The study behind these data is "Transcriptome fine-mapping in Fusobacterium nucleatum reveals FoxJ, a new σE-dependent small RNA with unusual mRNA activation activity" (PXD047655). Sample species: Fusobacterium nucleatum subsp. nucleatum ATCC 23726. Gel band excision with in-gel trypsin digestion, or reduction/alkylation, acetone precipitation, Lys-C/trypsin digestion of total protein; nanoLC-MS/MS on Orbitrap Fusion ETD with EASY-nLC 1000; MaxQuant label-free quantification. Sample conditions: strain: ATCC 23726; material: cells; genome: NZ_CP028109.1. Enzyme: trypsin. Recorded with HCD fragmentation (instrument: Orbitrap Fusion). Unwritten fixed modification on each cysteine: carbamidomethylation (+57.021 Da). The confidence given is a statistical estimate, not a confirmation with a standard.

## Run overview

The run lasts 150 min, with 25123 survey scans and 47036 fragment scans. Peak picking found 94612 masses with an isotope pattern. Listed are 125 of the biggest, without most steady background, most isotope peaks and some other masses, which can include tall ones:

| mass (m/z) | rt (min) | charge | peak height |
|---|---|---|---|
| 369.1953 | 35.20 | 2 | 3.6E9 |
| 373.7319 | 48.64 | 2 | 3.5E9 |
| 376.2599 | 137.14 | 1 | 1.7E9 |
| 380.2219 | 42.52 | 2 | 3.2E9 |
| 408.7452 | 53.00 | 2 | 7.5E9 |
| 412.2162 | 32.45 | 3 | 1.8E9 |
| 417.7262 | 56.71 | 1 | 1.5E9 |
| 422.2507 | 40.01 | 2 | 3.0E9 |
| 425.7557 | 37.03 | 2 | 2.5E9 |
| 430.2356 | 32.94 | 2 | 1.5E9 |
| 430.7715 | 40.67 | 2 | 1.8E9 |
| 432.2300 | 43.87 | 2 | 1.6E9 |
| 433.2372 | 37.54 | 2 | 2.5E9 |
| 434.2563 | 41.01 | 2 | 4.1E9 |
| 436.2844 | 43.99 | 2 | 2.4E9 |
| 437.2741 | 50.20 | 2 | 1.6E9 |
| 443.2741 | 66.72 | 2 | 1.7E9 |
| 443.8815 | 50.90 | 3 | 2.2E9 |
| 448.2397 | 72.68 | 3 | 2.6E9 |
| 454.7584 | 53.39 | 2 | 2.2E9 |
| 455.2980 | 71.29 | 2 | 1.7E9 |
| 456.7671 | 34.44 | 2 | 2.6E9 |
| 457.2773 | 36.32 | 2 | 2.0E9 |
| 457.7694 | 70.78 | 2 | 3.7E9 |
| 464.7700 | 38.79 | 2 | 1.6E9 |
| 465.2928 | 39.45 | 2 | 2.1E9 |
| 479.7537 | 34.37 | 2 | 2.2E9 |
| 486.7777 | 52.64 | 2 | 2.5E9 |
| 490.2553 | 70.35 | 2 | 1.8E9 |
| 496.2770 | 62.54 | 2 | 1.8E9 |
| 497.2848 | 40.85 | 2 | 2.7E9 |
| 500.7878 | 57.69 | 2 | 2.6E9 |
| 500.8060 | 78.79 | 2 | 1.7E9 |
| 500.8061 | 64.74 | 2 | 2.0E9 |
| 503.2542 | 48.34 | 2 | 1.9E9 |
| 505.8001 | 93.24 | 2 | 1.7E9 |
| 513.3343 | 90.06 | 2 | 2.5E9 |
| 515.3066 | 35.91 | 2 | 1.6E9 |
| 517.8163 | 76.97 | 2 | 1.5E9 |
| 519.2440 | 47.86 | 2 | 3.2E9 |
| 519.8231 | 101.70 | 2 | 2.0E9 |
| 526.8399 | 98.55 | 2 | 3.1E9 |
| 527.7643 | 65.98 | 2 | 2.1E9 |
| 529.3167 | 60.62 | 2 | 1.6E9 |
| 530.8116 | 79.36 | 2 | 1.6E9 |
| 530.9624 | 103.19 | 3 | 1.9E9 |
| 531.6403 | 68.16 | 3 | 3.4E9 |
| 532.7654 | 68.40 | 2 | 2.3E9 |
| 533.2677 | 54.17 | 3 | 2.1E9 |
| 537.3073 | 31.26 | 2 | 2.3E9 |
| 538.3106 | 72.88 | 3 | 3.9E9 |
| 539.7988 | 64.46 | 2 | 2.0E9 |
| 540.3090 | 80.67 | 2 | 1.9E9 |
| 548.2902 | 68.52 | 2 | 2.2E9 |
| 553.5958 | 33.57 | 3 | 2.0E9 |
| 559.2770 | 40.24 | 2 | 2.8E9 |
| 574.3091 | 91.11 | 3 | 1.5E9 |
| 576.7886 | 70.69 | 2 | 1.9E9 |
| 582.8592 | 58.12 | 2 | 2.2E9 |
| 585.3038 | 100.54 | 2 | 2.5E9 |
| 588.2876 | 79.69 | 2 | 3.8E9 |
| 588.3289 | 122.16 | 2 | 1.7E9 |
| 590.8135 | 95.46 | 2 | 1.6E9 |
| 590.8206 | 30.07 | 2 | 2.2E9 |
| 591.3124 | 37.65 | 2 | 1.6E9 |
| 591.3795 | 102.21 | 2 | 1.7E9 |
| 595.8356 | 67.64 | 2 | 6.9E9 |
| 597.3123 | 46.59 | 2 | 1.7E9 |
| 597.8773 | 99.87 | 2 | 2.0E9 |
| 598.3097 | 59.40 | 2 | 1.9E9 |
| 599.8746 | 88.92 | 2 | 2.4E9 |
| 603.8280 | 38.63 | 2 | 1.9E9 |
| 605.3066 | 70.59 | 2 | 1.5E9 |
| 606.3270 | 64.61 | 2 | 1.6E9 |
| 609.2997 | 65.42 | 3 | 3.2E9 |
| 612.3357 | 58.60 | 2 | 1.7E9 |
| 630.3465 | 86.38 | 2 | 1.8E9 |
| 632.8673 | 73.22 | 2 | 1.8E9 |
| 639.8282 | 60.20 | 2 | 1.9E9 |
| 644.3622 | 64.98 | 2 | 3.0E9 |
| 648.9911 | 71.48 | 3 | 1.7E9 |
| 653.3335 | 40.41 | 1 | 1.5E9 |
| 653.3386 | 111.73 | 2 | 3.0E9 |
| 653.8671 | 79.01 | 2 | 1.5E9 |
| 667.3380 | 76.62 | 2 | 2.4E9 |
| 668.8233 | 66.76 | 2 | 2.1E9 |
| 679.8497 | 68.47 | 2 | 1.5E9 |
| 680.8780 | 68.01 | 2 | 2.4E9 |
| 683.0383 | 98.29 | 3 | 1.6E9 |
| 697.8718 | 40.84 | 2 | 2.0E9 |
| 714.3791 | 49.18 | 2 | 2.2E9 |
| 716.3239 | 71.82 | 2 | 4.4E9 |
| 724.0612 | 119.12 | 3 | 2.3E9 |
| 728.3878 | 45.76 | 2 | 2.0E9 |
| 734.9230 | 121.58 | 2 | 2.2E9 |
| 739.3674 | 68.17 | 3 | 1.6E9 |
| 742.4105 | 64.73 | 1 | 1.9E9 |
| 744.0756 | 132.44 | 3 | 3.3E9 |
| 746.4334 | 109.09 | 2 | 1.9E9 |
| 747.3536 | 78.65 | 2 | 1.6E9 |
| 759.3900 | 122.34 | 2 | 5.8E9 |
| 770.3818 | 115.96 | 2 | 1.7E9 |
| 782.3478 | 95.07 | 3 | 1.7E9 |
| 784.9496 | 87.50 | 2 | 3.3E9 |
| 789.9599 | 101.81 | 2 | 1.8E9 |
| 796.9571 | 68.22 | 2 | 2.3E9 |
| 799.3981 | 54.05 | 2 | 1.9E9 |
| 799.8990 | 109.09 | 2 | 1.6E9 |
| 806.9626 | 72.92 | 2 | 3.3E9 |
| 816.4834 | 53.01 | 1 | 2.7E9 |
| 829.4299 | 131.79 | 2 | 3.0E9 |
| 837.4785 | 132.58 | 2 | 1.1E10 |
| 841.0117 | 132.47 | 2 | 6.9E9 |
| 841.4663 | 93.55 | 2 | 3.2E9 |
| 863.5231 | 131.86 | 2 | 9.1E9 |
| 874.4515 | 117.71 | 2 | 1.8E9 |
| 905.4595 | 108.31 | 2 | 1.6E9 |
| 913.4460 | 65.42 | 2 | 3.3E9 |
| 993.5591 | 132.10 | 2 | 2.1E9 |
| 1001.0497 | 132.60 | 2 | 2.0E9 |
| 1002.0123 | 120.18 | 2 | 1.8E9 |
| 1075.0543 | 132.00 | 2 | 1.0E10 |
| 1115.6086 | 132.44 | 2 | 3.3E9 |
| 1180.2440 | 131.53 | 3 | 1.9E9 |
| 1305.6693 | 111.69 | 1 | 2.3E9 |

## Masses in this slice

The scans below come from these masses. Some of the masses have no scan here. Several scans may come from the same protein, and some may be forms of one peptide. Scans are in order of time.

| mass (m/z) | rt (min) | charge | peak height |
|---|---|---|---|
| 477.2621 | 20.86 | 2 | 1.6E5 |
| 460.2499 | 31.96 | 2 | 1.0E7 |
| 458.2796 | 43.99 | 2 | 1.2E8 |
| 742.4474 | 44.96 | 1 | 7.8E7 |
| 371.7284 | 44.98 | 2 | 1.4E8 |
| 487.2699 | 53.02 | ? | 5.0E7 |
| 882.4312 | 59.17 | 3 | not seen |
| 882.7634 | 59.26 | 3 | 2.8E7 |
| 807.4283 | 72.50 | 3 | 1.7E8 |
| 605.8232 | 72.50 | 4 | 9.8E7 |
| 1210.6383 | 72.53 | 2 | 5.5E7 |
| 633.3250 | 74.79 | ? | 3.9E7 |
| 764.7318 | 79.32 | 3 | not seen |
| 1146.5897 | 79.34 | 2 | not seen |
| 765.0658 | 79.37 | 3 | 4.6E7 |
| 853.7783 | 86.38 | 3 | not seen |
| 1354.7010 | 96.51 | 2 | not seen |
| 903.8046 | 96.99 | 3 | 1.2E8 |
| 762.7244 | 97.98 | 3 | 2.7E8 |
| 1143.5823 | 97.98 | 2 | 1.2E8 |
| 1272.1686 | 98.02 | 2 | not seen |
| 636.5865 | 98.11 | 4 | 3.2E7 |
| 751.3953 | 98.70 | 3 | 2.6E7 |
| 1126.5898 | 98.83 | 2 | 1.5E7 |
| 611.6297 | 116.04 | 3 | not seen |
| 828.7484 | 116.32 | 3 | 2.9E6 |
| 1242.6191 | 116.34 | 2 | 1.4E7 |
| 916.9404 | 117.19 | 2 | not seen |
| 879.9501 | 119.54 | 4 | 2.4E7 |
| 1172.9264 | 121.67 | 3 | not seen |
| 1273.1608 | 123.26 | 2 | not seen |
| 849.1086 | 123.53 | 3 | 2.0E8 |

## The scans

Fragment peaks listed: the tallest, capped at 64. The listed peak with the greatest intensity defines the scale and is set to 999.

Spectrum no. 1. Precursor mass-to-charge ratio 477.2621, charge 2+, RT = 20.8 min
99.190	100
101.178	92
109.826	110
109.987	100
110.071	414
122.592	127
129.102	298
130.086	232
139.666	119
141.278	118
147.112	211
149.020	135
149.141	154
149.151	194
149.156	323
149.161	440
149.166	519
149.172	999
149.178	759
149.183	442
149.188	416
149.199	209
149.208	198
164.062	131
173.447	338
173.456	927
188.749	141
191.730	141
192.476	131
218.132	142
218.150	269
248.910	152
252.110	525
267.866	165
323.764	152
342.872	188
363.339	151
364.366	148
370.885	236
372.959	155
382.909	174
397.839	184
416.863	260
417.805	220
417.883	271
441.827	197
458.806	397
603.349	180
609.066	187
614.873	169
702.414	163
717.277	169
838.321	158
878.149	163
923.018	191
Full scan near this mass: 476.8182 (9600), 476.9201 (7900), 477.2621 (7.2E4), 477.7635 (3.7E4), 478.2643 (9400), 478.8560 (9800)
Assigned peaks: y1 +K (147.112); y2 +A (218.150); y6 (603.349); y7 +V (702.414); b3 +GGH (252.110); y1-H2O (129.102); y1-NH3 (130.086); imm. H (110.071)
First choice: GGHVNATVAK
Probability correct: 0.70

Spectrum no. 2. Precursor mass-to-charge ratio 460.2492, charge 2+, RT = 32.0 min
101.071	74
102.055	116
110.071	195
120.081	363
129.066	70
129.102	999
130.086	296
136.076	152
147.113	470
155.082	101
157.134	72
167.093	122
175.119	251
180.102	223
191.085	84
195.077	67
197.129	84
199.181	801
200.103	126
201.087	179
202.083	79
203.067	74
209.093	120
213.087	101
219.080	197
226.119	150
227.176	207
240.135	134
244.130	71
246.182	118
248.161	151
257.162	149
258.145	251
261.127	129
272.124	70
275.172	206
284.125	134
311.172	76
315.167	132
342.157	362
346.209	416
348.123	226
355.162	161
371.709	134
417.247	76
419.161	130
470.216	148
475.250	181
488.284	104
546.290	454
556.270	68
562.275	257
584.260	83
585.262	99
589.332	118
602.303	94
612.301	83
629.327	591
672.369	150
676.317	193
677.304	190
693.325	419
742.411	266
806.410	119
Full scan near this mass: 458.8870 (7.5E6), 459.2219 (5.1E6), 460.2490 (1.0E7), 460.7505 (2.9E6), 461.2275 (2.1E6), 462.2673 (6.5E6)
Assigned peaks: y1 +K (147.113); y2 +Q (275.172); y3 +A (346.209); y4 +E (475.250); y5 +A (546.290); y6 +M[Oxidation] (693.325); y7 +L (806.410); b2 +IL (227.176); y1-H2O (129.102); y1-NH3 (130.086); y2-H2O (257.162); y2-NH3 (258.145); y6-CH4SO (629.327); y7-CH4SO (742.411); a2 (199.181); internal AEA (272.124); internal M[Oxidation]AE (348.123); internal M[Oxidation]AEA (419.161); imm. Q (101.071); imm. E (102.055)
First choice: ILM[Oxidation]AEAQK
Probability correct: 0.99

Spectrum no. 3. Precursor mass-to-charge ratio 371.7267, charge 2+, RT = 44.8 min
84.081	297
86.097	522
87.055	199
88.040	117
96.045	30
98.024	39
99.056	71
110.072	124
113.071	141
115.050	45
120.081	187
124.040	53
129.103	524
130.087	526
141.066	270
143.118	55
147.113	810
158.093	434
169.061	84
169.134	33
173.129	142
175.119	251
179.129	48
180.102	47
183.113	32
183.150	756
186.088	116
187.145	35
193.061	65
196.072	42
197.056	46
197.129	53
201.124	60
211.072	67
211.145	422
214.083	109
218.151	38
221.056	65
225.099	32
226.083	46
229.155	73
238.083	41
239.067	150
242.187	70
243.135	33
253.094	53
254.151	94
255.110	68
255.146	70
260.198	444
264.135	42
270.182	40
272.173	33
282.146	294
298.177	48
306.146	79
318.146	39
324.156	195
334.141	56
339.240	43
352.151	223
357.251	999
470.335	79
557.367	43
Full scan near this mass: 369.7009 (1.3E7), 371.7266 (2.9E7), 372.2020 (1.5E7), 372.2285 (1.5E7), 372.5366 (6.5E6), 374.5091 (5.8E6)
Assigned peaks: y1 +K (147.113); y2 +L (260.198); y3 +P (357.251); y4 +L (470.335); y5 +S (557.367); b2 +NA (186.088); y1-H2O (129.103); y1-NH3 (130.087); y2-H2O (242.187); y3-H2O (339.240); y5-H2O++ (270.182); b2-NH3 (169.061); b3-H2O (255.110); a1 (87.055); a2 (158.093); internal SL-CO (173.129); internal SL-H2O (183.113); internal LP-CO (183.150); internal SL (201.124); internal LP (211.145); internal SLP (298.177); imm. K-NH3 (84.081); imm. L/I (86.097)
First choice: NASLPLK
Probability correct: 0.99

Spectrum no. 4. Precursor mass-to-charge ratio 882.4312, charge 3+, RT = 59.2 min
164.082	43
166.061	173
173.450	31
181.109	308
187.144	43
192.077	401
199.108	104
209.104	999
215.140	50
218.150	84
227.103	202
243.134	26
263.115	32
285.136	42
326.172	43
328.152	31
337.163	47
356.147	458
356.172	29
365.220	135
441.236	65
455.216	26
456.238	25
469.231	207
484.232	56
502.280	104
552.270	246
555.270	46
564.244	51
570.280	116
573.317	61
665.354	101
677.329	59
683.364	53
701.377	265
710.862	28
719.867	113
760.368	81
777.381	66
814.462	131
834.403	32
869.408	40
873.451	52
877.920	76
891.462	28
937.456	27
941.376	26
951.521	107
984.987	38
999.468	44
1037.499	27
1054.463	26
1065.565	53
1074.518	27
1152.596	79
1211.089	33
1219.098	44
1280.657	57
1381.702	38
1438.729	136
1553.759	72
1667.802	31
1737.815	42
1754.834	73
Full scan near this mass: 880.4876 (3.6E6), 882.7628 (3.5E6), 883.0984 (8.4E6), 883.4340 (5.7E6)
Assigned peaks: y2 +AK (218.150); y3 +F (365.220); y4 +H (502.280); y5 +A (573.317); y7 +GA (701.377); y8 +I (814.462); y9 +H (951.521); y10 +N (1065.565); y11 +S (1152.596); y13 +GA (1280.657); y14 +T (1381.702); y15 +G (1438.729); y15++ (719.867); y16 +N[Deamidated] (1553.759); y16++ (777.381); y17 +N (1667.802); y17++ (834.403); y18 +S (1754.834); y18++ (877.920); y20++ +TI (984.987); y24++ (1219.098); b2 +AH (209.104); b5 +PEE (564.244); b6 +L (677.329); b8 +TI (891.462); y15-H2O++ (710.862); y18-NH3 (1737.815); y18-NH3++ (869.408); b7-H2O (760.368); b8-H2O (873.451); b10-H2O (1074.518); a2 (181.109); internal LT-CO (187.144); internal PE-CO (199.108); internal LT (215.140); internal PE (227.103); internal EL (243.134); internal HF (285.136); internal GAAH (337.163); internal PEE (356.147); internal AHF (356.172); internal PEEL (469.231); internal PEELT (570.280); internal PEELTI (683.364)
First choice: AHPEELTISNN[Deamidated]GTGASNHIGAAHFAK
Probability correct: 0.99

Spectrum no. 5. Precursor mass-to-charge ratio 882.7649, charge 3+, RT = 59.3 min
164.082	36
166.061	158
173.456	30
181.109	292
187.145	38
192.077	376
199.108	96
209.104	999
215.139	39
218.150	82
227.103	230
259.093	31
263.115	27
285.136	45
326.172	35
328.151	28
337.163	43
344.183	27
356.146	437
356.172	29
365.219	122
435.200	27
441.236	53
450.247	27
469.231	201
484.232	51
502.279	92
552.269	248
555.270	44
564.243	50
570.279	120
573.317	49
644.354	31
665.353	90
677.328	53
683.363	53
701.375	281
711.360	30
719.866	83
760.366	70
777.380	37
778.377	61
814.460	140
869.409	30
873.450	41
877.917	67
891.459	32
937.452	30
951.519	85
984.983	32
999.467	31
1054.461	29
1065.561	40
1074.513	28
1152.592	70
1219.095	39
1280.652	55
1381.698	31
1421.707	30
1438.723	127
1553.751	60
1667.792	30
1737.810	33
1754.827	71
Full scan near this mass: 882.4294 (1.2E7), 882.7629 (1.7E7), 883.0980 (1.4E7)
Assigned peaks: y2 +AK (218.150); y3 +F (365.219); y4 +H (502.279); y5 +A (573.317); y6 +A (644.354); y7 +G (701.375); y8 +I (814.460); y9 +H (951.519); y10 +N (1065.561); y11 +S (1152.592); y13 +GA (1280.652); y14 +T (1381.698); y15 +G (1438.723); y15++ (719.866); y16 +N[Deamidated] (1553.751); y16++ (777.380); y17 +N (1667.792); y18 +S (1754.827); y18++ (877.917); y20++ +TI (984.983); y24++ (1219.095); b2 +AH (209.104); b4 +PE (435.200); b5 +E (564.243); b6 +L (677.328); b7 +T (778.377); b8 +I (891.459); y15-NH3 (1421.707); y18-NH3 (1737.810); y18-NH3++ (869.409); b7-H2O (760.366); b8-H2O (873.450); a2 (181.109); internal LT-CO (187.145); internal PE-CO (199.108); internal LT (215.139); internal PE (227.103); internal EE (259.093); internal HF (285.136); internal ELT-H2O (326.172); internal GAAH (337.163); internal ELT (344.183); internal PEE (356.146); internal AHF (356.172); internal PEEL (469.231); internal PEELT (570.279); internal PEELTI (683.363)
First choice: AHPEELTISNN[Deamidated]GTGASNHIGAAHFAK via the M+1 peak
Probability correct: 0.90

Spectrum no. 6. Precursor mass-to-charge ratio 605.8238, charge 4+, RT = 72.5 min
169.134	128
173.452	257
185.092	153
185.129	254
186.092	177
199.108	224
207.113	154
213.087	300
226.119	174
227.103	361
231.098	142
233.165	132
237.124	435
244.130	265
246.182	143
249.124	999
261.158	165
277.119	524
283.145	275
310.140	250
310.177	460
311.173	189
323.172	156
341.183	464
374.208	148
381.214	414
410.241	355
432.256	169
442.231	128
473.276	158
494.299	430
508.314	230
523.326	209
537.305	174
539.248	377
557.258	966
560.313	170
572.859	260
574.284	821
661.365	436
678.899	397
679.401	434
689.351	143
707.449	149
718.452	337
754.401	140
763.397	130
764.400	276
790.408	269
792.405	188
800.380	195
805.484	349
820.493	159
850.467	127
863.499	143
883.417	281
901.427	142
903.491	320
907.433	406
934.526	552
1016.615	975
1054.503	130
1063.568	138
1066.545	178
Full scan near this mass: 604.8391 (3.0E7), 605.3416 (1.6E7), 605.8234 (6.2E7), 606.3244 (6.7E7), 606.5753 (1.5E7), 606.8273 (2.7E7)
Assigned peaks: y2 +YK (310.177); y3 +A (381.214); y4 +I (494.299); y7 +NVI (820.493); y9 +PV (1016.615); y10++ +K (572.859); y12++ +PD (678.899); b5 (574.284); b7 +PE (800.380); b8 +T (901.427); b3-H2O (341.183); b4-H2O (442.231); b5-NH3 (557.258); b8-H2O (883.417); internal PVN (311.173); internal PVNV (410.241); internal PVNVI (523.326); internal PDKPV (537.305); y12++ 13C (679.401)
First choice: KTETNPETYPDKPVNVIIAYK
Probability correct: 0.99

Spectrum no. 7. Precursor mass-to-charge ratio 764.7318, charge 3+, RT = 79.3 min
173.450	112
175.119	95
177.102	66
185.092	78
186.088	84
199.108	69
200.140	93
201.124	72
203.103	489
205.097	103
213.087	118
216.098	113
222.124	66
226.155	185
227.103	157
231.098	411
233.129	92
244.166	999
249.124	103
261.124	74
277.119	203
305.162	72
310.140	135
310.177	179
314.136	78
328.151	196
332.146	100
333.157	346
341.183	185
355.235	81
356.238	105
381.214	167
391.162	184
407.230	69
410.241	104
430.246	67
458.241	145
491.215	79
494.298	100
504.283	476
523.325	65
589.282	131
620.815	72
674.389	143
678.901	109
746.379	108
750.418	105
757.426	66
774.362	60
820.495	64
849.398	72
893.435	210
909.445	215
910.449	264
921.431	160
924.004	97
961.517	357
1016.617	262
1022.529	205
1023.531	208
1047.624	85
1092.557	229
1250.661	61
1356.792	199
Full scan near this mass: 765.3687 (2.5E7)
Against scan 6, this peptide measures about 128.09 Da lighter. Shared peaks include that scan's y2, y3, y4, y7, y9 and y12++.
Assigned peaks: y2 +YK (310.177); y3 +A (381.214); y4 +I (494.298); y7 +NVI (820.495); y9 +PV (1016.617); y12 +PDK (1356.792); y12++ (678.901); y16++ (924.004); b2 +TE (231.098); b3 +T (332.146); b2-H2O (213.087); b3-H2O (314.136); a2 (203.103); internal PET-H2O (310.140); internal PET (328.151); internal PDK (341.183); internal PVNV (410.241); internal PETY (491.215); internal PVNVI (523.325)
First choice: TETNPETYPDKPVNVIIAYK
Probability correct: 0.90
Probably co-isolated: FENIIYNNTLER, 2+, precursor 763.39. Ions: y1 (175.119); b2 (277.119); b3 (391.162); y6 (746.379); y7 (909.445); y8 (1022.529)

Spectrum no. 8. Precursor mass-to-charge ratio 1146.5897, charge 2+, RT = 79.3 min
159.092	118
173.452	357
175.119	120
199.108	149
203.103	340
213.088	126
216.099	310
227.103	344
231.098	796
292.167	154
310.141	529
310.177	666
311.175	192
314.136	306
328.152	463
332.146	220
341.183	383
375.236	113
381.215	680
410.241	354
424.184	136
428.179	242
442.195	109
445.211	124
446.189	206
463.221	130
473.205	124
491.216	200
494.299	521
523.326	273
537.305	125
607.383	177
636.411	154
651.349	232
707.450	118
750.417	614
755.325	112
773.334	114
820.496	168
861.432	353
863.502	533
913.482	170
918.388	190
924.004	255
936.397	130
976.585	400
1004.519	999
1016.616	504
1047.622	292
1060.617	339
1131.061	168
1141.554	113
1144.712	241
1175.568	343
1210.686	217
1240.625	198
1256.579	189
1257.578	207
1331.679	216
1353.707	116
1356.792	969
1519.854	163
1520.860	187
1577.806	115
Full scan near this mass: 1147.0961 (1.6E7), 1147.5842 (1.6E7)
Same neutral mass as scan 7, in a different charge state and at about the same time. The peaks in common include scan 7's b3, y2, y3, y4, y7, y9, y12 and y16++.
Assigned peaks: y2 +YK (310.177); y3 +A (381.215); y4 +I (494.299); y5 +I (607.383); y7 +NV (820.496); y9 +PV (1016.616); y10 +K (1144.712); y12 +PD (1356.792); y13 +Y (1519.854); y16++ +PET (924.004); b2 +TE (231.098); b3 +T (332.146); b4 +N (446.189); b7 +PET (773.334); b8 +Y (936.397); y2-H2O (292.167); b2-H2O (213.088); b3-H2O (314.136); b4-H2O (428.179); b7-H2O (755.325); b8-H2O (918.388); a2 (203.103); internal PET-H2O (310.141); internal PVN (311.175); internal PET (328.152); internal PDK (341.183); internal PVNV (410.241); internal ETNP (442.195); internal PETY (491.216); internal PVNVI (523.326); internal PDKPV (537.305); internal PVNVII (636.411); internal PDKPVN (651.349); y13 13C (1520.860)
First choice: TETNPETYPDKPVNVIIAYK
Probability correct: 0.99

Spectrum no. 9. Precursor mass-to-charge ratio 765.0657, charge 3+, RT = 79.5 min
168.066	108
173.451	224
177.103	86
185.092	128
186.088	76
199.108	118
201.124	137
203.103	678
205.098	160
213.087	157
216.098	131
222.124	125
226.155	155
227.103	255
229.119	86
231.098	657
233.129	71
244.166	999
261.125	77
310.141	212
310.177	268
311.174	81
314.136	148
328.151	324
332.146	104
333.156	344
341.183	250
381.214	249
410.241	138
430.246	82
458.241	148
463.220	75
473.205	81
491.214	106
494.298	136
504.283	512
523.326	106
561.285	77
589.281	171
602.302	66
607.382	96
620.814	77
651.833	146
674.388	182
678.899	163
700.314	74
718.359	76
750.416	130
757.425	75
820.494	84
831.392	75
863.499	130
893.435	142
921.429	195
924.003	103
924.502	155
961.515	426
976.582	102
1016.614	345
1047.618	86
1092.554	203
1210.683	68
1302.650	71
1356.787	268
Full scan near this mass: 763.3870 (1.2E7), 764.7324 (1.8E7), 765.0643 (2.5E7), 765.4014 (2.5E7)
Assigned peaks: y2 +YK (310.177); y3 +A (381.214); y4 +I (494.298); y5 +I (607.382); y7 +NV (820.494); y9 +PV (1016.614); y12 +PDK (1356.787); y12++ (678.899); y16++ (924.003); b2 +TE (231.098); b3 +T (332.146); b2-H2O (213.087); b3-H2O (314.136); a2 (203.103); internal PET-H2O (310.141); internal PVN (311.174); internal PET (328.151); internal PDK (341.183); internal PVNV (410.241); internal PETY (491.214); internal PVNVI (523.326); y16++ 13C (924.502)
First choice: TETNPETYPDKPVNVIIAYK via the M+1 peak
Probability correct: 0.98

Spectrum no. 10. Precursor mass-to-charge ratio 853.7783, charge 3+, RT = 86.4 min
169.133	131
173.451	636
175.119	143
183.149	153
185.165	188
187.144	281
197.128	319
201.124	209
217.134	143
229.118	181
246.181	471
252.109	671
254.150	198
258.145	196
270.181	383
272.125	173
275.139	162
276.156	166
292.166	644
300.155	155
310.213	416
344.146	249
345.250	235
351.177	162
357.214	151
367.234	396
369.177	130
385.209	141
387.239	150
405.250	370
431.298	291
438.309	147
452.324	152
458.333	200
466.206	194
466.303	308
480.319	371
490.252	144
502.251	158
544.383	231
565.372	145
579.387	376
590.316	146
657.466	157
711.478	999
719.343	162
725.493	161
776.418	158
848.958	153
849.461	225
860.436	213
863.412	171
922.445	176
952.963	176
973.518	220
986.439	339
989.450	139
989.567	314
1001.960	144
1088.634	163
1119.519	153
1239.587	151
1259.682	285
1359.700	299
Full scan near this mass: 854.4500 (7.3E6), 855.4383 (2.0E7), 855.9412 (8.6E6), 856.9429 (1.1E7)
Assigned peaks: y2 +VK (246.181); y3 +V (345.250); y4 +L (458.333); y7 +PGV (711.478); y9 +YD (989.567); y10 +V (1088.634); y15++ (848.958); b2 +YK (292.166); b3 +I (405.250); b7 (863.412); b17++ (1001.960); b2-NH3 (275.139); b3-H2O (387.239); internal PGV (254.150); internal GVL (270.181); internal IDD (344.146); internal NHV (351.177); internal KID (357.214); internal PGVL (367.234); internal DPGV (369.177); internal PGVLV (466.303); internal PGVLVV (565.372); y15++ 13C (849.461)
First choice: YKIDDVEPIM[Oxidation]NHVYDPGVLVVK
Probability correct: 0.90

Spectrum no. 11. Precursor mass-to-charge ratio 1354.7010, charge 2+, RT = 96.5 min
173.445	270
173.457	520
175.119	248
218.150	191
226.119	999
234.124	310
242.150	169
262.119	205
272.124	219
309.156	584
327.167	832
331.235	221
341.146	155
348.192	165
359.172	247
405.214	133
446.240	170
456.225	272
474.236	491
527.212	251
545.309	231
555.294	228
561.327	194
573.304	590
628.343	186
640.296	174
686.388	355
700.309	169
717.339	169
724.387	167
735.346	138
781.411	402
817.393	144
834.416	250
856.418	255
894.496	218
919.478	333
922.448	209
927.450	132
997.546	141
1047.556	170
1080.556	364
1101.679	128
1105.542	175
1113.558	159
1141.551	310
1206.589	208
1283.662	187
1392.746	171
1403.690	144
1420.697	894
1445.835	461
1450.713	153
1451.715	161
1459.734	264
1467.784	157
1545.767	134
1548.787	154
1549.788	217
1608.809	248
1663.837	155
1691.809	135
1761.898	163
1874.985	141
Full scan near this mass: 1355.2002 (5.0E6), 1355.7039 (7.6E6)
Assigned peaks: y2 +AK (218.150); y3 +L (331.235); y5 +TE (561.327); y6 +Y (724.387); y7 +G (781.411); y8 +I (894.496); y10 +GE (1080.556); y14 (1420.697); y15 +K (1548.787); y17 +VN (1761.898); y18 +I (1874.985); b2 +NF (262.119); b3 +P (359.172); b6 +QTF (735.346); b7 +V (834.416); b6-H2O (717.339); b7-NH3 (817.393); a2 (234.124); internal PGA (226.119); internal PQT-H2O (309.156); internal PQT (327.167); internal PGAD (341.146); internal TFV (348.192); internal FPQT (474.236); internal PGADGE (527.212); internal PQTFV (573.304); internal PQTFVI (686.388); y15 13C (1549.788)
First choice: NFPQTFVIVNKPGADGEIGYTELAK
Probability correct: 0.99

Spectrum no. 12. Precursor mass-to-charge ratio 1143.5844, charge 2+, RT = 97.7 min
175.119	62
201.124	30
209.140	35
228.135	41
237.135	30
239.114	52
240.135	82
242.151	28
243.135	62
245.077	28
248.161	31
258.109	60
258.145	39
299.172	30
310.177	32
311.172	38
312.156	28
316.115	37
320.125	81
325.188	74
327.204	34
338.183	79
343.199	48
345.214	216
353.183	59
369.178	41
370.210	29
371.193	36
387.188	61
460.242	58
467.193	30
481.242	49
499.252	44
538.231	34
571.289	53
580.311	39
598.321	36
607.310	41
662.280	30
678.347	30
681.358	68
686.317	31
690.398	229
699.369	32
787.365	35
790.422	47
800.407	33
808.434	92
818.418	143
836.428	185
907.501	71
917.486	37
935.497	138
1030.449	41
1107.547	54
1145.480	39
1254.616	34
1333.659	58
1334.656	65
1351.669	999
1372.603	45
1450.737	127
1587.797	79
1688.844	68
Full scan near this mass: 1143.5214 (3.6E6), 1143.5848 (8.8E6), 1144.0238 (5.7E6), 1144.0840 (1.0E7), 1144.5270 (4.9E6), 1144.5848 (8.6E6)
Assigned peaks: y1 +R (175.119); y6 (690.398); y11 (1107.547); y12 +F (1254.616); y13 +P (1351.669); y14 +V (1450.737); y15 +H (1587.797); y16 +T (1688.844); b3 +EAG (258.109); b4 +I (371.193); b5 +Q (499.252); b6 +V (598.321); b7 +T (699.369); b8 +H (836.428); b9 +V (935.497); y13-H2O (1333.659); y13-NH3 (1334.656); b4-H2O (353.183); b5-H2O (481.242); b6-H2O (580.311); b7-H2O (681.358); b8-H2O (818.418); b9-H2O (917.486); a4 (343.199); a8 (808.434); a9 (907.501); internal VT (201.124); internal HV-CO (209.140); internal QV (228.135); internal HV (237.135); internal TH (239.114); internal IQ (242.151); internal GIQ (299.172); internal VTH (338.183); internal AGIQ (370.210)
First choice: EAGIQVTHVPFGGSTDMISALR
Probability correct: 0.99

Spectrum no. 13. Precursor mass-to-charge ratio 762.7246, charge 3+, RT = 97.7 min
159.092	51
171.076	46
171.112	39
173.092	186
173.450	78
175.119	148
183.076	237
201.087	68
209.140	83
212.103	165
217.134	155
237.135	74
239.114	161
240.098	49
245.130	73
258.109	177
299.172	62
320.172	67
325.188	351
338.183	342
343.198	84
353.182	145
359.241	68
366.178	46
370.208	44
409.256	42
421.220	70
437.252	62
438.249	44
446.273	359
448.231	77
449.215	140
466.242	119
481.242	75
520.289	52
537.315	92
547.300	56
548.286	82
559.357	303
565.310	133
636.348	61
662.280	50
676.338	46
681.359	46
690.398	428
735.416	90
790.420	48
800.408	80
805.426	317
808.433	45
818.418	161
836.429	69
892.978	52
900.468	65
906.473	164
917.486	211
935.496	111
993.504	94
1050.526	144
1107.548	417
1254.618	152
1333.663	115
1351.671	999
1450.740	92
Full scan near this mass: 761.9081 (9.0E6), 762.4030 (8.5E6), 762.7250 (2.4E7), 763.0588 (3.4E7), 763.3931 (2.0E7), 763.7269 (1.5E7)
The same neutral mass as scan 12, at another charge and at about the same time. Recurring here: scan 12's b8, b9, y1, y6, y11, y12, y13 and y14.
Assigned peaks: y1 +R (175.119); y3 +AL (359.241); y4 +S (446.273); y5 +I (559.357); y6 +M (690.398); y7 +D (805.426); y8 +T (906.473); y9 +S (993.504); y10 +G (1050.526); y11 +G (1107.548); y12 +F (1254.618); y13 +P (1351.671); y13++ (676.338); y14 +V (1450.740); b2 +EA (201.087); b3 +G (258.109); b8 (836.429); b9 +V (935.496); y13-H2O (1333.663); b2-H2O (183.076); b3-H2O (240.098); b4-H2O (353.182); b5-H2O (481.242); b7-H2O (681.359); b8-H2O (818.418); b9-H2O (917.486); a2 (173.092); a8 (808.433); internal GI (171.112); internal HV-CO (209.140); internal PF-CO (217.134); internal HV (237.135); internal TH (239.114); internal PF (245.130); internal GIQ (299.172); internal VTH-H2O (320.172); internal VTH (338.183); internal AGIQ (370.208); internal VTHV (437.252); internal QVTH (466.242)
First choice: EAGIQVTHVPFGGSTDMISALR
Probability correct: 0.99

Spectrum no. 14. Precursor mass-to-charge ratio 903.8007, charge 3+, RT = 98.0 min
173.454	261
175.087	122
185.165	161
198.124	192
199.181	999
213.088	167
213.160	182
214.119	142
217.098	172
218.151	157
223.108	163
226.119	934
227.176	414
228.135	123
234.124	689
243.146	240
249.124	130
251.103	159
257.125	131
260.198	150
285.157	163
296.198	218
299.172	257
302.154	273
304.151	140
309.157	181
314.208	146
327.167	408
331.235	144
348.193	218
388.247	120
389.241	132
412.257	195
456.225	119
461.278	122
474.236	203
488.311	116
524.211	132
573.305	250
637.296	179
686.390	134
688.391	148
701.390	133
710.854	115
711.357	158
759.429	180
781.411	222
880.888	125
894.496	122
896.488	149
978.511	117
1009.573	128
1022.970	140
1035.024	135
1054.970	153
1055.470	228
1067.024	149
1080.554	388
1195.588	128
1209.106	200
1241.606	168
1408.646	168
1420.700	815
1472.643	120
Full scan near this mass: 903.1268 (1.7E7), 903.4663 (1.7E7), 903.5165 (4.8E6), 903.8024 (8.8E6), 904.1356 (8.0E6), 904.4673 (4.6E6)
Assigned peaks: y2 +AK (218.151); y3 +L (331.235); y7 (781.411); y8 +I (894.496); y10 +GE (1080.554); y11 +D (1195.588); y14 +PGA (1420.700); y14++ (710.854); y3-NH3 (314.208); a2 (234.124); internal PGA (226.119); internal PQT-H2O (309.157); internal PQT (327.167); internal TFV (348.193); internal TFVI (461.278); internal FPQT (474.236); internal PQTFV (573.305); internal PQTFVI (686.390); y14++ 13C (711.357)
First choice: NFPQTFVIVNKPGADGEIGYTELAK via the M+1 peak
Probability correct: 0.50
Alternative assignments: NFPQTFVIVN[Deamidated]KPGADGEIGYTELAK, 0.25; N[Deamidated]FPQTFVIVNKPGADGEIGYTELAK, 0.10

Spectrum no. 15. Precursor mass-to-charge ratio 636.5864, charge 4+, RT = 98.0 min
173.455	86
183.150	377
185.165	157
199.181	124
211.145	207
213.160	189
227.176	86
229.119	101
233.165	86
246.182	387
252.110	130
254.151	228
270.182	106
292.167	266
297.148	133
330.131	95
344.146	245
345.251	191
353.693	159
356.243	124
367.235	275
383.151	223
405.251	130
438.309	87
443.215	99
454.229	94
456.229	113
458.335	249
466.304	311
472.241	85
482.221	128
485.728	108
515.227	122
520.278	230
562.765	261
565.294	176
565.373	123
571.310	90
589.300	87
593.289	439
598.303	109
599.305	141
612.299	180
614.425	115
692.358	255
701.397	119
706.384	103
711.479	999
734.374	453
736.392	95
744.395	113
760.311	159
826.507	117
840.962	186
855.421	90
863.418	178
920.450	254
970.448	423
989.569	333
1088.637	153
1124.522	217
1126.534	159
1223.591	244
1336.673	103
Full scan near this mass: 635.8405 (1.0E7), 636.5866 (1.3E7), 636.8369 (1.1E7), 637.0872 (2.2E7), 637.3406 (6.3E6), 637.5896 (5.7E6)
Against scan 10, the neutral mass is about 16.00 Da lighter. Shared peaks include scan 10's b3, b7, y2, y3, y4, y7, y9 and y10. Shifted by that mass, divided by the ion's charge: that scan's y15++ to 840.962.
Assigned peaks: y2 +VK (246.182); y3 +V (345.251); y4 +L (458.335); y6 +GV (614.425); y7 +P (711.479); y7++ (356.243); y8 +D (826.507); y9 +Y (989.569); y10 +V (1088.637); y15++ (840.962); b2 +YK (292.167); b3 +I (405.251); b4 +D (520.278); b6 +DV (734.374); b7 +E (863.418); a6 (706.384); internal PGV (254.151); internal GVL (270.182); internal DDV (330.131); internal IDD (344.146); internal PGVL (367.235); internal MNH (383.151); internal IDDV (443.215); internal PIMN (456.229); internal PGVLV (466.304); internal KIDD (472.241); internal MNHV (482.221); internal HVYD (515.227); internal PGVLVV (565.373); internal PIMNH (593.289); internal PIMNHV (692.358)
First choice: YKIDDVEPIMNHVYDPGVLVVK
Probability correct: 0.99

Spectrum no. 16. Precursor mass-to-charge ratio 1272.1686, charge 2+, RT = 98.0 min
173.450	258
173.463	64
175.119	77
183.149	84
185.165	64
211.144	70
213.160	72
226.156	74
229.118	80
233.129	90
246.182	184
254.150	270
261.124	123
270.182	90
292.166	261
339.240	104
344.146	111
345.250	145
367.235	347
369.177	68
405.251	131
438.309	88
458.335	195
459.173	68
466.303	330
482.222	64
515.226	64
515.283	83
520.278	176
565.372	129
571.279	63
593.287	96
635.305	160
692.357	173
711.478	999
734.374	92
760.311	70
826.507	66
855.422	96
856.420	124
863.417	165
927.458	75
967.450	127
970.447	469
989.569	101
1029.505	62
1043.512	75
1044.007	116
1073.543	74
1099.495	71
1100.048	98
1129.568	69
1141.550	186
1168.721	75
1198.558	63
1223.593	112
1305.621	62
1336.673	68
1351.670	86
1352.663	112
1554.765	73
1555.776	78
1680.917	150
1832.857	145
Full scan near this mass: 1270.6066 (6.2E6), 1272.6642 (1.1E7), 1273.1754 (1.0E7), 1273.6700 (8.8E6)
Same neutral mass as scan 15, at another charge and at about the same time. Recurring here: that scan's b6, b7, y2, y3, y4, y7, y8 and y9.
Assigned peaks: y2 +VK (246.182); y3 +V (345.250); y4 +L (458.335); y7 +PGV (711.478); y8 +D (826.507); y9 +Y (989.569); y15 (1680.917); b2 +YK (292.166); b3 +I (405.251); b4 +D (520.278); b5 +D (635.305); b6 +V (734.374); b7 +E (863.417); b13 (1554.765); b15 +YD (1832.857); b18++ +PGV (1043.512); b19++ +L (1100.048); internal PGV (254.150); internal GVL (270.182); internal IDD (344.146); internal PGVL (367.235); internal DPGV (369.177); internal DDVE (459.173); internal PGVLV (466.303); internal MNHV (482.222); internal HVYD (515.226); internal PGVLVV (565.372); internal PIMNH (593.287); internal PIMNHV (692.357); b18++ 13C (1044.007); b13 13C (1555.776)
First choice: YKIDDVEPIMNHVYDPGVLVVK
Probability correct: 0.99

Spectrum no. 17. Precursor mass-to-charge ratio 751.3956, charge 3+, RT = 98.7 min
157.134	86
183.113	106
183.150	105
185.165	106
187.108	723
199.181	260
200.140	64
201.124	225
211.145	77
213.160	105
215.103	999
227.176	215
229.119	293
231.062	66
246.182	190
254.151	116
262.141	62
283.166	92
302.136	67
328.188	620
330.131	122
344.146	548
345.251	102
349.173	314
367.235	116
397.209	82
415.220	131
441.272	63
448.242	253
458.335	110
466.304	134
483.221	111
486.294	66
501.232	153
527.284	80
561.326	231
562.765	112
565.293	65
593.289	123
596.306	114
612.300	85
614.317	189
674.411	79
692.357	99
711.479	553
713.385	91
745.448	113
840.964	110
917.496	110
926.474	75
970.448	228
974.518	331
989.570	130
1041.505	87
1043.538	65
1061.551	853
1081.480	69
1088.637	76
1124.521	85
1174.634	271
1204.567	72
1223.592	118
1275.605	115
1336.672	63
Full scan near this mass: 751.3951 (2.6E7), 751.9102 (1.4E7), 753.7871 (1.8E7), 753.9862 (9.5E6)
Compared with scan 15, this peptide measures about 291.15 Da lighter. Shared peaks include that scan's y2, y3, y4, y7, y9, y10 and y15++.
Assigned peaks: y2 +VK (246.182); y3 +V (345.251); y4 +L (458.335); y7 +PGV (711.479); y9 +YD (989.570); y10 +V (1088.637); y15++ (840.964); b2 +ID (229.119); b3 +D (344.146); a2 (201.124); internal PGV (254.151); internal DDV (330.131); internal PGVL (367.235); internal PGVLV (466.304); internal PIMNH (593.289); internal PIMNHV (692.357)
First choice: IDDVEPIMNHVYDPGVLVVK
Probability correct: 0.90
Probably co-isolated: DVLLSGGDALLVSDK, 2+, precursor 751.41. Ions: b2 (215.103); y2 (262.141); b3 (328.188); y3 (349.173); b4 (441.272); y4 (448.242); y5 (561.326); y6 (674.411); y7 (745.448); y9 (917.496); y10 (974.518); y11 (1061.551); y12 (1174.634)

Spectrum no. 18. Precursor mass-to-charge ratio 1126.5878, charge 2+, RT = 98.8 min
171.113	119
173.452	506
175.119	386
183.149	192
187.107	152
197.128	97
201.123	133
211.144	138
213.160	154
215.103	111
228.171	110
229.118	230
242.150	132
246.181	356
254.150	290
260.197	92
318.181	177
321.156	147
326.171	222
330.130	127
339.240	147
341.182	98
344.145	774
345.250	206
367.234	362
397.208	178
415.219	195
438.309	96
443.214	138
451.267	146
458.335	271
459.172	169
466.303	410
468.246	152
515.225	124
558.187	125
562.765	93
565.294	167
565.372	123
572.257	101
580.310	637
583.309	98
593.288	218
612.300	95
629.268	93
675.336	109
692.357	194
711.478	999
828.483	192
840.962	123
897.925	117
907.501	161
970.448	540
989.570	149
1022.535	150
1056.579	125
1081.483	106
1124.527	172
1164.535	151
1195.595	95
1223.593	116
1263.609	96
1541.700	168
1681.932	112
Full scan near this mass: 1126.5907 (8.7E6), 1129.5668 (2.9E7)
Same neutral mass as scan 17, in a different charge state and at about the same time. Shared peaks include that scan's b2, b3, y2, y3, y4, y7, y9 and y15++.
Assigned peaks: y2 +VK (246.181); y3 +V (345.250); y4 +L (458.335); y7 +PGV (711.478); y9 +YD (989.570); y15++ (840.962); b2 +ID (229.118); b3 +D (344.145); b4 +V (443.214); b5 +E (572.257); b10 (1164.535); b11 +V (1263.609); b13 +YD (1541.700); b16++ +PGV (897.925); y2-H2O (228.171); a2 (201.123); a4 (415.219); internal PGV (254.150); internal VEP (326.171); internal DDV (330.130); internal PGVL (367.234); internal DDVE (459.172); internal PGVLV (466.303); internal HVYD (515.225); internal PGVLVV (565.372); internal PIMNH (593.288); internal PIMNHV (692.357)
First choice: IDDVEPIMNHVYDPGVLVVK
Probability correct: 0.99

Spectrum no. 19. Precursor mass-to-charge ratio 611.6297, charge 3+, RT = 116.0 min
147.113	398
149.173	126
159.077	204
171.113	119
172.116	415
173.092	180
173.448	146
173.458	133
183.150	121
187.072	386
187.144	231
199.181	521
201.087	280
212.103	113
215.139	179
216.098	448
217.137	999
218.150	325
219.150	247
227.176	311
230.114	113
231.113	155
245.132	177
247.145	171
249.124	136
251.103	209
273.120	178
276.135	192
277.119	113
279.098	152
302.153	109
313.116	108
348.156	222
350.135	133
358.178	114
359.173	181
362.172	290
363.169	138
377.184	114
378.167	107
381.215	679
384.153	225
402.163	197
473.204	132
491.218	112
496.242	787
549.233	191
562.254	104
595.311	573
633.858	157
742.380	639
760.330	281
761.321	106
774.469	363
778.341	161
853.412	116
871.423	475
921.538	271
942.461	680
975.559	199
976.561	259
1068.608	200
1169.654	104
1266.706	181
Assigned peaks: y1 +K (147.113); y2 +A (218.150); y3 +Y (381.215); y4 +D (496.242); y5 +V (595.311); y6 +F (742.380); y7 +E (871.423); y8 +A (942.461); b2 +AD (187.072); b4 +SQ (402.163); b5 +F (549.233); b7 +QT (778.341); y7-H2O (853.412); b4-H2O (384.153); b7-H2O (760.330); a2 (159.077); internal AEF (348.156); internal DYA (350.135); internal FQT-H2O (359.173); internal FVD (362.172); internal SQF (363.169); internal FQT (377.184); internal VDY (378.167); internal EFVD (491.218)
First choice: ADSQFQTLAEFVDYAK
Probability correct: 0.99

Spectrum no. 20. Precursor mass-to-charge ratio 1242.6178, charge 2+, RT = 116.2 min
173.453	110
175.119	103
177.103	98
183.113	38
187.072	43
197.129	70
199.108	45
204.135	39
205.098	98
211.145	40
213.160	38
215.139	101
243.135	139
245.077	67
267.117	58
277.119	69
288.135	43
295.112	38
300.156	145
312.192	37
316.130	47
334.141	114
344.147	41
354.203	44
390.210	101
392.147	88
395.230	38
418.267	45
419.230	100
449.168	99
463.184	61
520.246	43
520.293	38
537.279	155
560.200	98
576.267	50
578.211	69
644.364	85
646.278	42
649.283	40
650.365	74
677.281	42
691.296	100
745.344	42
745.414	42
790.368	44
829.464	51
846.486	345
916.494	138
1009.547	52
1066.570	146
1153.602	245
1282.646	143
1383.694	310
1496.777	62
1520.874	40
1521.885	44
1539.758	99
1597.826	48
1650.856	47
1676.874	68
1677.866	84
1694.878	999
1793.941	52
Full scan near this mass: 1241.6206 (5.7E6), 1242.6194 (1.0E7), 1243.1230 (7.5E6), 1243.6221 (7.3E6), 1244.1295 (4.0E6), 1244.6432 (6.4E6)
Assigned peaks: y1 +R (175.119); y4 +GSA (390.210); y5 +F (537.279); y6 +I (650.365); y8 +PV (846.486); y9 +Y (1009.547); y10 +G (1066.570); y11 +S (1153.602); y12 +E (1282.646); y13 +T (1383.694); y14 +L (1496.777); y15 +T (1597.826); y16 +P (1694.878); y17 +V (1793.941); b2 +LE (243.135); b3 +G (300.156); b5 +FE (576.267); b6 +D (691.296); b7 +V (790.368); y8-NH3 (829.464); y16-H2O (1676.874); y16-NH3 (1677.866); a2 (215.139); internal GF-CO (177.103); internal EG (187.072); internal VP (197.129); internal PT (199.108); internal GF (205.098); internal VI (213.160); internal ED (245.077); internal FE (277.119); internal PTL (312.192); internal EGF-H2O (316.130); internal EGF (334.141); internal EDV (344.147); internal FED (392.147); internal GFED (449.168); internal EGFE (463.184)
First choice: LEGFEDVPTLTESGYPVIFGSAR
Probability correct: 0.99

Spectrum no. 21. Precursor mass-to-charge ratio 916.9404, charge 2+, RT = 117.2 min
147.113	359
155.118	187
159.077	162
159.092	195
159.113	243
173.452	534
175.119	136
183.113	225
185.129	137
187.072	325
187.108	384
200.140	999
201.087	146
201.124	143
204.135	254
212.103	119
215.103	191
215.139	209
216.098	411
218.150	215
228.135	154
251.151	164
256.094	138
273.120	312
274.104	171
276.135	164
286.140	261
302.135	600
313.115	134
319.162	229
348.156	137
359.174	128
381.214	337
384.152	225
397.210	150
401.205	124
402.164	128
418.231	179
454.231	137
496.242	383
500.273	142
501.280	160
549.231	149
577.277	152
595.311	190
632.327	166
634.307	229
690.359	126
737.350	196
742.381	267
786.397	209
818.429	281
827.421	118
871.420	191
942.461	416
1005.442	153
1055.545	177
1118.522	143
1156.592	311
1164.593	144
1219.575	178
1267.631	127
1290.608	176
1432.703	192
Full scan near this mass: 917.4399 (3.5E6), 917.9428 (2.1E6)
The same neutral mass as scan 19, in a different charge state. Shared peaks include scan 19's y1, y2, y3, y4, y5, y6, y7 and y8.
Assigned peaks: y1 +K (147.113); y2 +A (218.150); y3 +Y (381.214); y4 +D (496.242); y5 +V (595.311); y6 +F (742.381); y7 +E (871.420); y8 +A (942.461); y9 +L (1055.545); y10 +T (1156.592); b2 +AD (187.072); b3 +S (274.104); b4 +Q (402.164); b5 +F (549.231); y2-H2O (200.140); y2-NH3 (201.124); y11-NH3 (1267.631); b3-H2O (256.094); b4-H2O (384.152); a2 (159.077); internal AEF (348.156)
First choice: ADSQFQTLAEFVDYAK
Probability correct: 0.99

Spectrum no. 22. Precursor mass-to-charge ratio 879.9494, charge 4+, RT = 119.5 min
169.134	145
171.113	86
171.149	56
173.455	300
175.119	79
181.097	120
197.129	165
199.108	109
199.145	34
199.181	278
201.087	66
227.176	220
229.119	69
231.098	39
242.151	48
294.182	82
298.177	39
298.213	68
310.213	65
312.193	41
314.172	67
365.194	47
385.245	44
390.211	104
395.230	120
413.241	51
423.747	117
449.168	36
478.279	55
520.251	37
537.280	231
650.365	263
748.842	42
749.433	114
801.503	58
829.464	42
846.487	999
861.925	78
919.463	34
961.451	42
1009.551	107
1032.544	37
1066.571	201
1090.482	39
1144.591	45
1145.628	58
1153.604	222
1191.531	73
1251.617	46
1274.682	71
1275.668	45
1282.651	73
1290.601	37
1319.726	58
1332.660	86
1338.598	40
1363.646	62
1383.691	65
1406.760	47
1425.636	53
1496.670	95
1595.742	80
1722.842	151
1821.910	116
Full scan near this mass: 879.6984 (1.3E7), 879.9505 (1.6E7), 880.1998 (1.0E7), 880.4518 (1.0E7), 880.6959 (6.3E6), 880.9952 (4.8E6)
Assigned peaks: y1 +R (175.119); y4 +GSA (390.211); y5 +F (537.280); y6 +I (650.365); y7 +V (749.433); y8 +P (846.487); y8++ (423.747); y9 +Y (1009.551); y10 +G (1066.571); y11 +S (1153.604); y12 +E (1282.651); y13 +T (1383.691); b2 +IL (227.176); b3 +A (298.213); b4 +S (385.245); b9 (1032.544); b10 +L (1145.628); b11 +E (1274.682); b15 (1722.842); b15++ (861.925); b16 +V (1821.910); y5-NH3 (520.251); y8-NH3 (829.464); a2 (199.181); internal VP-CO (169.134); internal PT-CO (171.113); internal PT-H2O (181.097); internal VP (197.129); internal PT (199.108); internal TE (231.098); internal PTL-H2O (294.182); internal VPT (298.177); internal PVI (310.213); internal PTL (312.193); internal PTLT (413.241); internal GFED (449.168)
First choice: ILASFTDQRLEGFEDVPTLTESGYPVIFGSAR via the M+1 peak
Probability correct: 0.45
Alternative assignments: LLASFTENRLEGFEDVPTLTESGYPVIFGSAR via the M+1 peak, 0.45
More than one peptide fits the precursor and some of the fragments.

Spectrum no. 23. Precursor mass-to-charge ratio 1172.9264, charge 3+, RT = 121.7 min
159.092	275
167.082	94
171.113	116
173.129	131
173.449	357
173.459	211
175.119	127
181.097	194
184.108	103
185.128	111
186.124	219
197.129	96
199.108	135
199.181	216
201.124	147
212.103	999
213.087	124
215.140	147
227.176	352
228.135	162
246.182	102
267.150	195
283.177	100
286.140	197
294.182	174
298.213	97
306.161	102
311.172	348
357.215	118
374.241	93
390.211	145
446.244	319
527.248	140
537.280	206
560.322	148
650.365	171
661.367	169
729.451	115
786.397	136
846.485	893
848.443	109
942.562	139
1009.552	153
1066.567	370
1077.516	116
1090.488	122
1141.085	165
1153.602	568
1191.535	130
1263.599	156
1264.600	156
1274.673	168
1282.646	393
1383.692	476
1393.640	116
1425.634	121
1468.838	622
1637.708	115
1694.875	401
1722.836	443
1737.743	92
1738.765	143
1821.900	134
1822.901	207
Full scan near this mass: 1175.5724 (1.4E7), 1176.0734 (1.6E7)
Assigned peaks: y1 +R (175.119); y4 +GSA (390.211); y5 +F (537.280); y6 +I (650.365); y8 +PV (846.485); y9 +Y (1009.552); y10 +G (1066.567); y11 +S (1153.602); y12 +E (1282.646); y13 +T (1383.692); y16 +PTL (1694.875); b2 +LL (227.176); b3 +A (298.213); b11 (1274.673); b15 (1722.836); b16 +V (1821.900); a2 (199.181); b16 13C (1822.901)
First choice: LLASFTENRLEGFEDVPTLTESGYPVIFGSAR via the M+1 peak
Probability correct: 0.45
Alternative assignments: ILASFTDQRLEGFEDVPTLTESGYPVIFGSAR via the M+1 peak, 0.45
More than one peptide fits the precursor and some of the fragments.

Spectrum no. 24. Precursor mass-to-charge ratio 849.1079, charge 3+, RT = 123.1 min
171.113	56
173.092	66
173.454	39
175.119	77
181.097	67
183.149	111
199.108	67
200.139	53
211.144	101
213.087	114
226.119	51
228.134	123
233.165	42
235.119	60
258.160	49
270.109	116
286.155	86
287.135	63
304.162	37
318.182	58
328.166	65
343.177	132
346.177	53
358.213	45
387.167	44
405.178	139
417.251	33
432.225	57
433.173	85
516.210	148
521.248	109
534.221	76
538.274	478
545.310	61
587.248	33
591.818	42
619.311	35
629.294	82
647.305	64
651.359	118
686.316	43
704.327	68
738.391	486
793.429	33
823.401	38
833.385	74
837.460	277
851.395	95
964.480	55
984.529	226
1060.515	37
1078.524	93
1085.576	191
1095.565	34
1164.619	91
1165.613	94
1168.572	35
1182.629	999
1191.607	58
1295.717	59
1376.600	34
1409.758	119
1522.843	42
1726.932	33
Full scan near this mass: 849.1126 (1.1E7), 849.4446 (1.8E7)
Assigned peaks: y1 +R (175.119); y2 +E (304.162); y4 +PH (538.274); y5 +L (651.359); y6 +S (738.391); y7 +V (837.460); y8 +F (984.529); y9 +T (1085.576); y10 +P (1182.629); y10++ (591.818); y11 +L (1295.717); y12 +N (1409.758); y13 +I (1522.843); y15 +GF (1726.932); b2 +AT (173.092); y2-H2O (286.155); y2-NH3 (287.135); y4-NH3 (521.248); y10-H2O (1164.619); y10-NH3 (1165.613); b6-H2O (587.248); internal IG (171.113); internal TP-H2O (181.097); internal LP-CO (183.149); internal TP (199.108); internal IN-CO (200.139); internal LP (211.144); internal PD (213.087); internal IN (228.134); internal PH (235.119); internal PDG (270.109); internal IGF (318.182); internal PTF-H2O (328.166); internal PTF (346.177); internal GFIN (432.225); internal PDGY (433.173); internal PDGYT (534.221); internal PDGYTI (647.305)
First choice: ATPDGYTIGFINLPTFVSLPHER
Probability correct: 0.99

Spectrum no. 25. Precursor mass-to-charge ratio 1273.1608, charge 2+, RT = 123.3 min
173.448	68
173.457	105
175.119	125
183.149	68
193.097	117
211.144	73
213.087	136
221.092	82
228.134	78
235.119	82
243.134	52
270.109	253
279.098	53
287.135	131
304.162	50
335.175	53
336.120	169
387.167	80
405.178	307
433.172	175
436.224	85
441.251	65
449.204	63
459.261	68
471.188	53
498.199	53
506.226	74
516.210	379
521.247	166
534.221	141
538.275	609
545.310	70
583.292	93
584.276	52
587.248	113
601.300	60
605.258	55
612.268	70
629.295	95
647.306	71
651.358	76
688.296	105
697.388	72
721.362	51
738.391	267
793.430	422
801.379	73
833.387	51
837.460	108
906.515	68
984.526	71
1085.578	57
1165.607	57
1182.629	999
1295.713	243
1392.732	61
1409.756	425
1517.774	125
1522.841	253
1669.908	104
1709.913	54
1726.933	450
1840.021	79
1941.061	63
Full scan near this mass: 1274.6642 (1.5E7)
The same neutral mass as scan 24, in a different charge state and at about the same time. Recurring here: scan 24's y7, y8, y9, y10, y11, y12, y13 and y15.
Assigned peaks: y1 +R (175.119); y2 +E (304.162); y4 +PH (538.275); y5 +L (651.358); y6 +S (738.391); y7 +V (837.460); y8 +F (984.526); y9 +T (1085.578); y10 +P (1182.629); y11 +L (1295.713); y12 +N (1409.756); y13 +I (1522.841); y14 +F (1669.908); y15 +G (1726.933); y16 +I (1840.021); y17 +T (1941.061); b6 (605.258); y2-NH3 (287.135); y4-NH3 (521.247); y6-NH3 (721.362); y10-NH3 (1165.607); y12-NH3 (1392.732); y15-NH3 (1709.913); b6-H2O (587.248); b7-H2O (688.296); b8-H2O (801.379); internal LP-CO (183.149); internal GY-CO (193.097); internal LP (211.144); internal PD (213.087); internal GY (221.092); internal IN (228.134); internal PH (235.119); internal PDG (270.109); internal DGY (336.120); internal PDGY (433.172); internal LPTF (459.261); internal PDGYT (534.221); internal PDGYTI (647.306)
First choice: ATPDGYTIGFINLPTFVSLPHER
Probability correct: 0.99

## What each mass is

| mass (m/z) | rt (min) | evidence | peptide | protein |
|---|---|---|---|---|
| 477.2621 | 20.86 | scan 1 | GGHVNATVAK (uncertain) | Recombinase RecA (D5RCY7), if the peptide is right |
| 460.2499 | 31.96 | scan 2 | ILM[Oxidation]AEAQK | Recombinase RecA (D5RCY7) |
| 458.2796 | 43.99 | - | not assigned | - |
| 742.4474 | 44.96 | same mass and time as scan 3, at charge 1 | NASLPLK | Recombinase RecA (D5RCY7) |
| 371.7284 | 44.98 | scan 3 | NASLPLK | Recombinase RecA (D5RCY7) |
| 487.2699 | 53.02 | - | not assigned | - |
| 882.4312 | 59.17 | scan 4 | AHPEELTISNN[Deamidated]GTGASNHIGAAHFAK | Recombinase RecA (D5RCY7) |
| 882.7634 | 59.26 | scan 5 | AHPEELTISNN[Deamidated]GTGASNHIGAAHFAK via the M+1 peak | Recombinase RecA (D5RCY7) |
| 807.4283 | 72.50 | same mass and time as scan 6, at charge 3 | KTETNPETYPDKPVNVIIAYK | Recombinase RecA (D5RCY7) |
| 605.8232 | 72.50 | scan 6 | KTETNPETYPDKPVNVIIAYK | Recombinase RecA (D5RCY7) |
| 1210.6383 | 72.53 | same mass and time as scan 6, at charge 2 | KTETNPETYPDKPVNVIIAYK | Recombinase RecA (D5RCY7) |
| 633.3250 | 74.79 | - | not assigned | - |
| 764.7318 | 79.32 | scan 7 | TETNPETYPDKPVNVIIAYK | Recombinase RecA (D5RCY7) |
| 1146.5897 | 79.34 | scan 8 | TETNPETYPDKPVNVIIAYK | Recombinase RecA (D5RCY7) |
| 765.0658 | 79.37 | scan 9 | TETNPETYPDKPVNVIIAYK via the M+1 peak | Recombinase RecA (D5RCY7) |
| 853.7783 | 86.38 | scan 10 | YKIDDVEPIM[Oxidation]NHVYDPGVLVVK | Recombinase RecA (D5RCY7) |
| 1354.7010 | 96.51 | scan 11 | NFPQTFVIVNKPGADGEIGYTELAK | Recombinase RecA (D5RCY7) |
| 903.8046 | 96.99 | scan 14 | NFPQTFVIVNKPGADGEIGYTELAK via the M+1 peak (modification uncertain) | Recombinase RecA (D5RCY7) |
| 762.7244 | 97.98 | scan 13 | EAGIQVTHVPFGGSTDMISALR | Recombinase RecA (D5RCY7) |
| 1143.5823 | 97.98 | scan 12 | EAGIQVTHVPFGGSTDMISALR | Recombinase RecA (D5RCY7) |
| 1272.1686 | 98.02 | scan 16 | YKIDDVEPIMNHVYDPGVLVVK | Recombinase RecA (D5RCY7) |
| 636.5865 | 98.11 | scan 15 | YKIDDVEPIMNHVYDPGVLVVK | Recombinase RecA (D5RCY7) |
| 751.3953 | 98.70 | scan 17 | IDDVEPIMNHVYDPGVLVVK | Recombinase RecA (D5RCY7) |
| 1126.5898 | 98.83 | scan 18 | IDDVEPIMNHVYDPGVLVVK | Recombinase RecA (D5RCY7) |
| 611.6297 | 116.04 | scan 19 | ADSQFQTLAEFVDYAK | Recombinase RecA (D5RCY7) |
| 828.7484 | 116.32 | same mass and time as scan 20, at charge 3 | LEGFEDVPTLTESGYPVIFGSAR | Recombinase RecA (D5RCY7) |
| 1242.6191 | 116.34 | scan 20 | LEGFEDVPTLTESGYPVIFGSAR | Recombinase RecA (D5RCY7) |
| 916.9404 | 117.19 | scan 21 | ADSQFQTLAEFVDYAK | Recombinase RecA (D5RCY7) |
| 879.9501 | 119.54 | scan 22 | ILASFTDQRLEGFEDVPTLTESGYPVIFGSAR via the M+1 peak (only a guess) | - |
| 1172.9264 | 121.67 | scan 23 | LLASFTENRLEGFEDVPTLTESGYPVIFGSAR via the M+1 peak (only a guess) | Recombinase RecA (D5RCY7), if the peptide is right |
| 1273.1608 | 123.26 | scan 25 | ATPDGYTIGFINLPTFVSLPHER | Recombinase RecA (D5RCY7) |
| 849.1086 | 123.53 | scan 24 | ATPDGYTIGFINLPTFVSLPHER | Recombinase RecA (D5RCY7) |

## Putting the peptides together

- Scans 2, 3, 4, 5, 6, 7, 8, 9, 10, 11, 12, 13, 14, 15, 16, 17, 18, 19, 20, 21, 24 and 25: 12 peptides of Recombinase RecA (HMPREF0397_1072, D5RCY7). These scans cover residues 25-45, 56-111, 115-200, 234-256 and 291-297 of its 325 residues. Scans 1 and 23 may belong here too.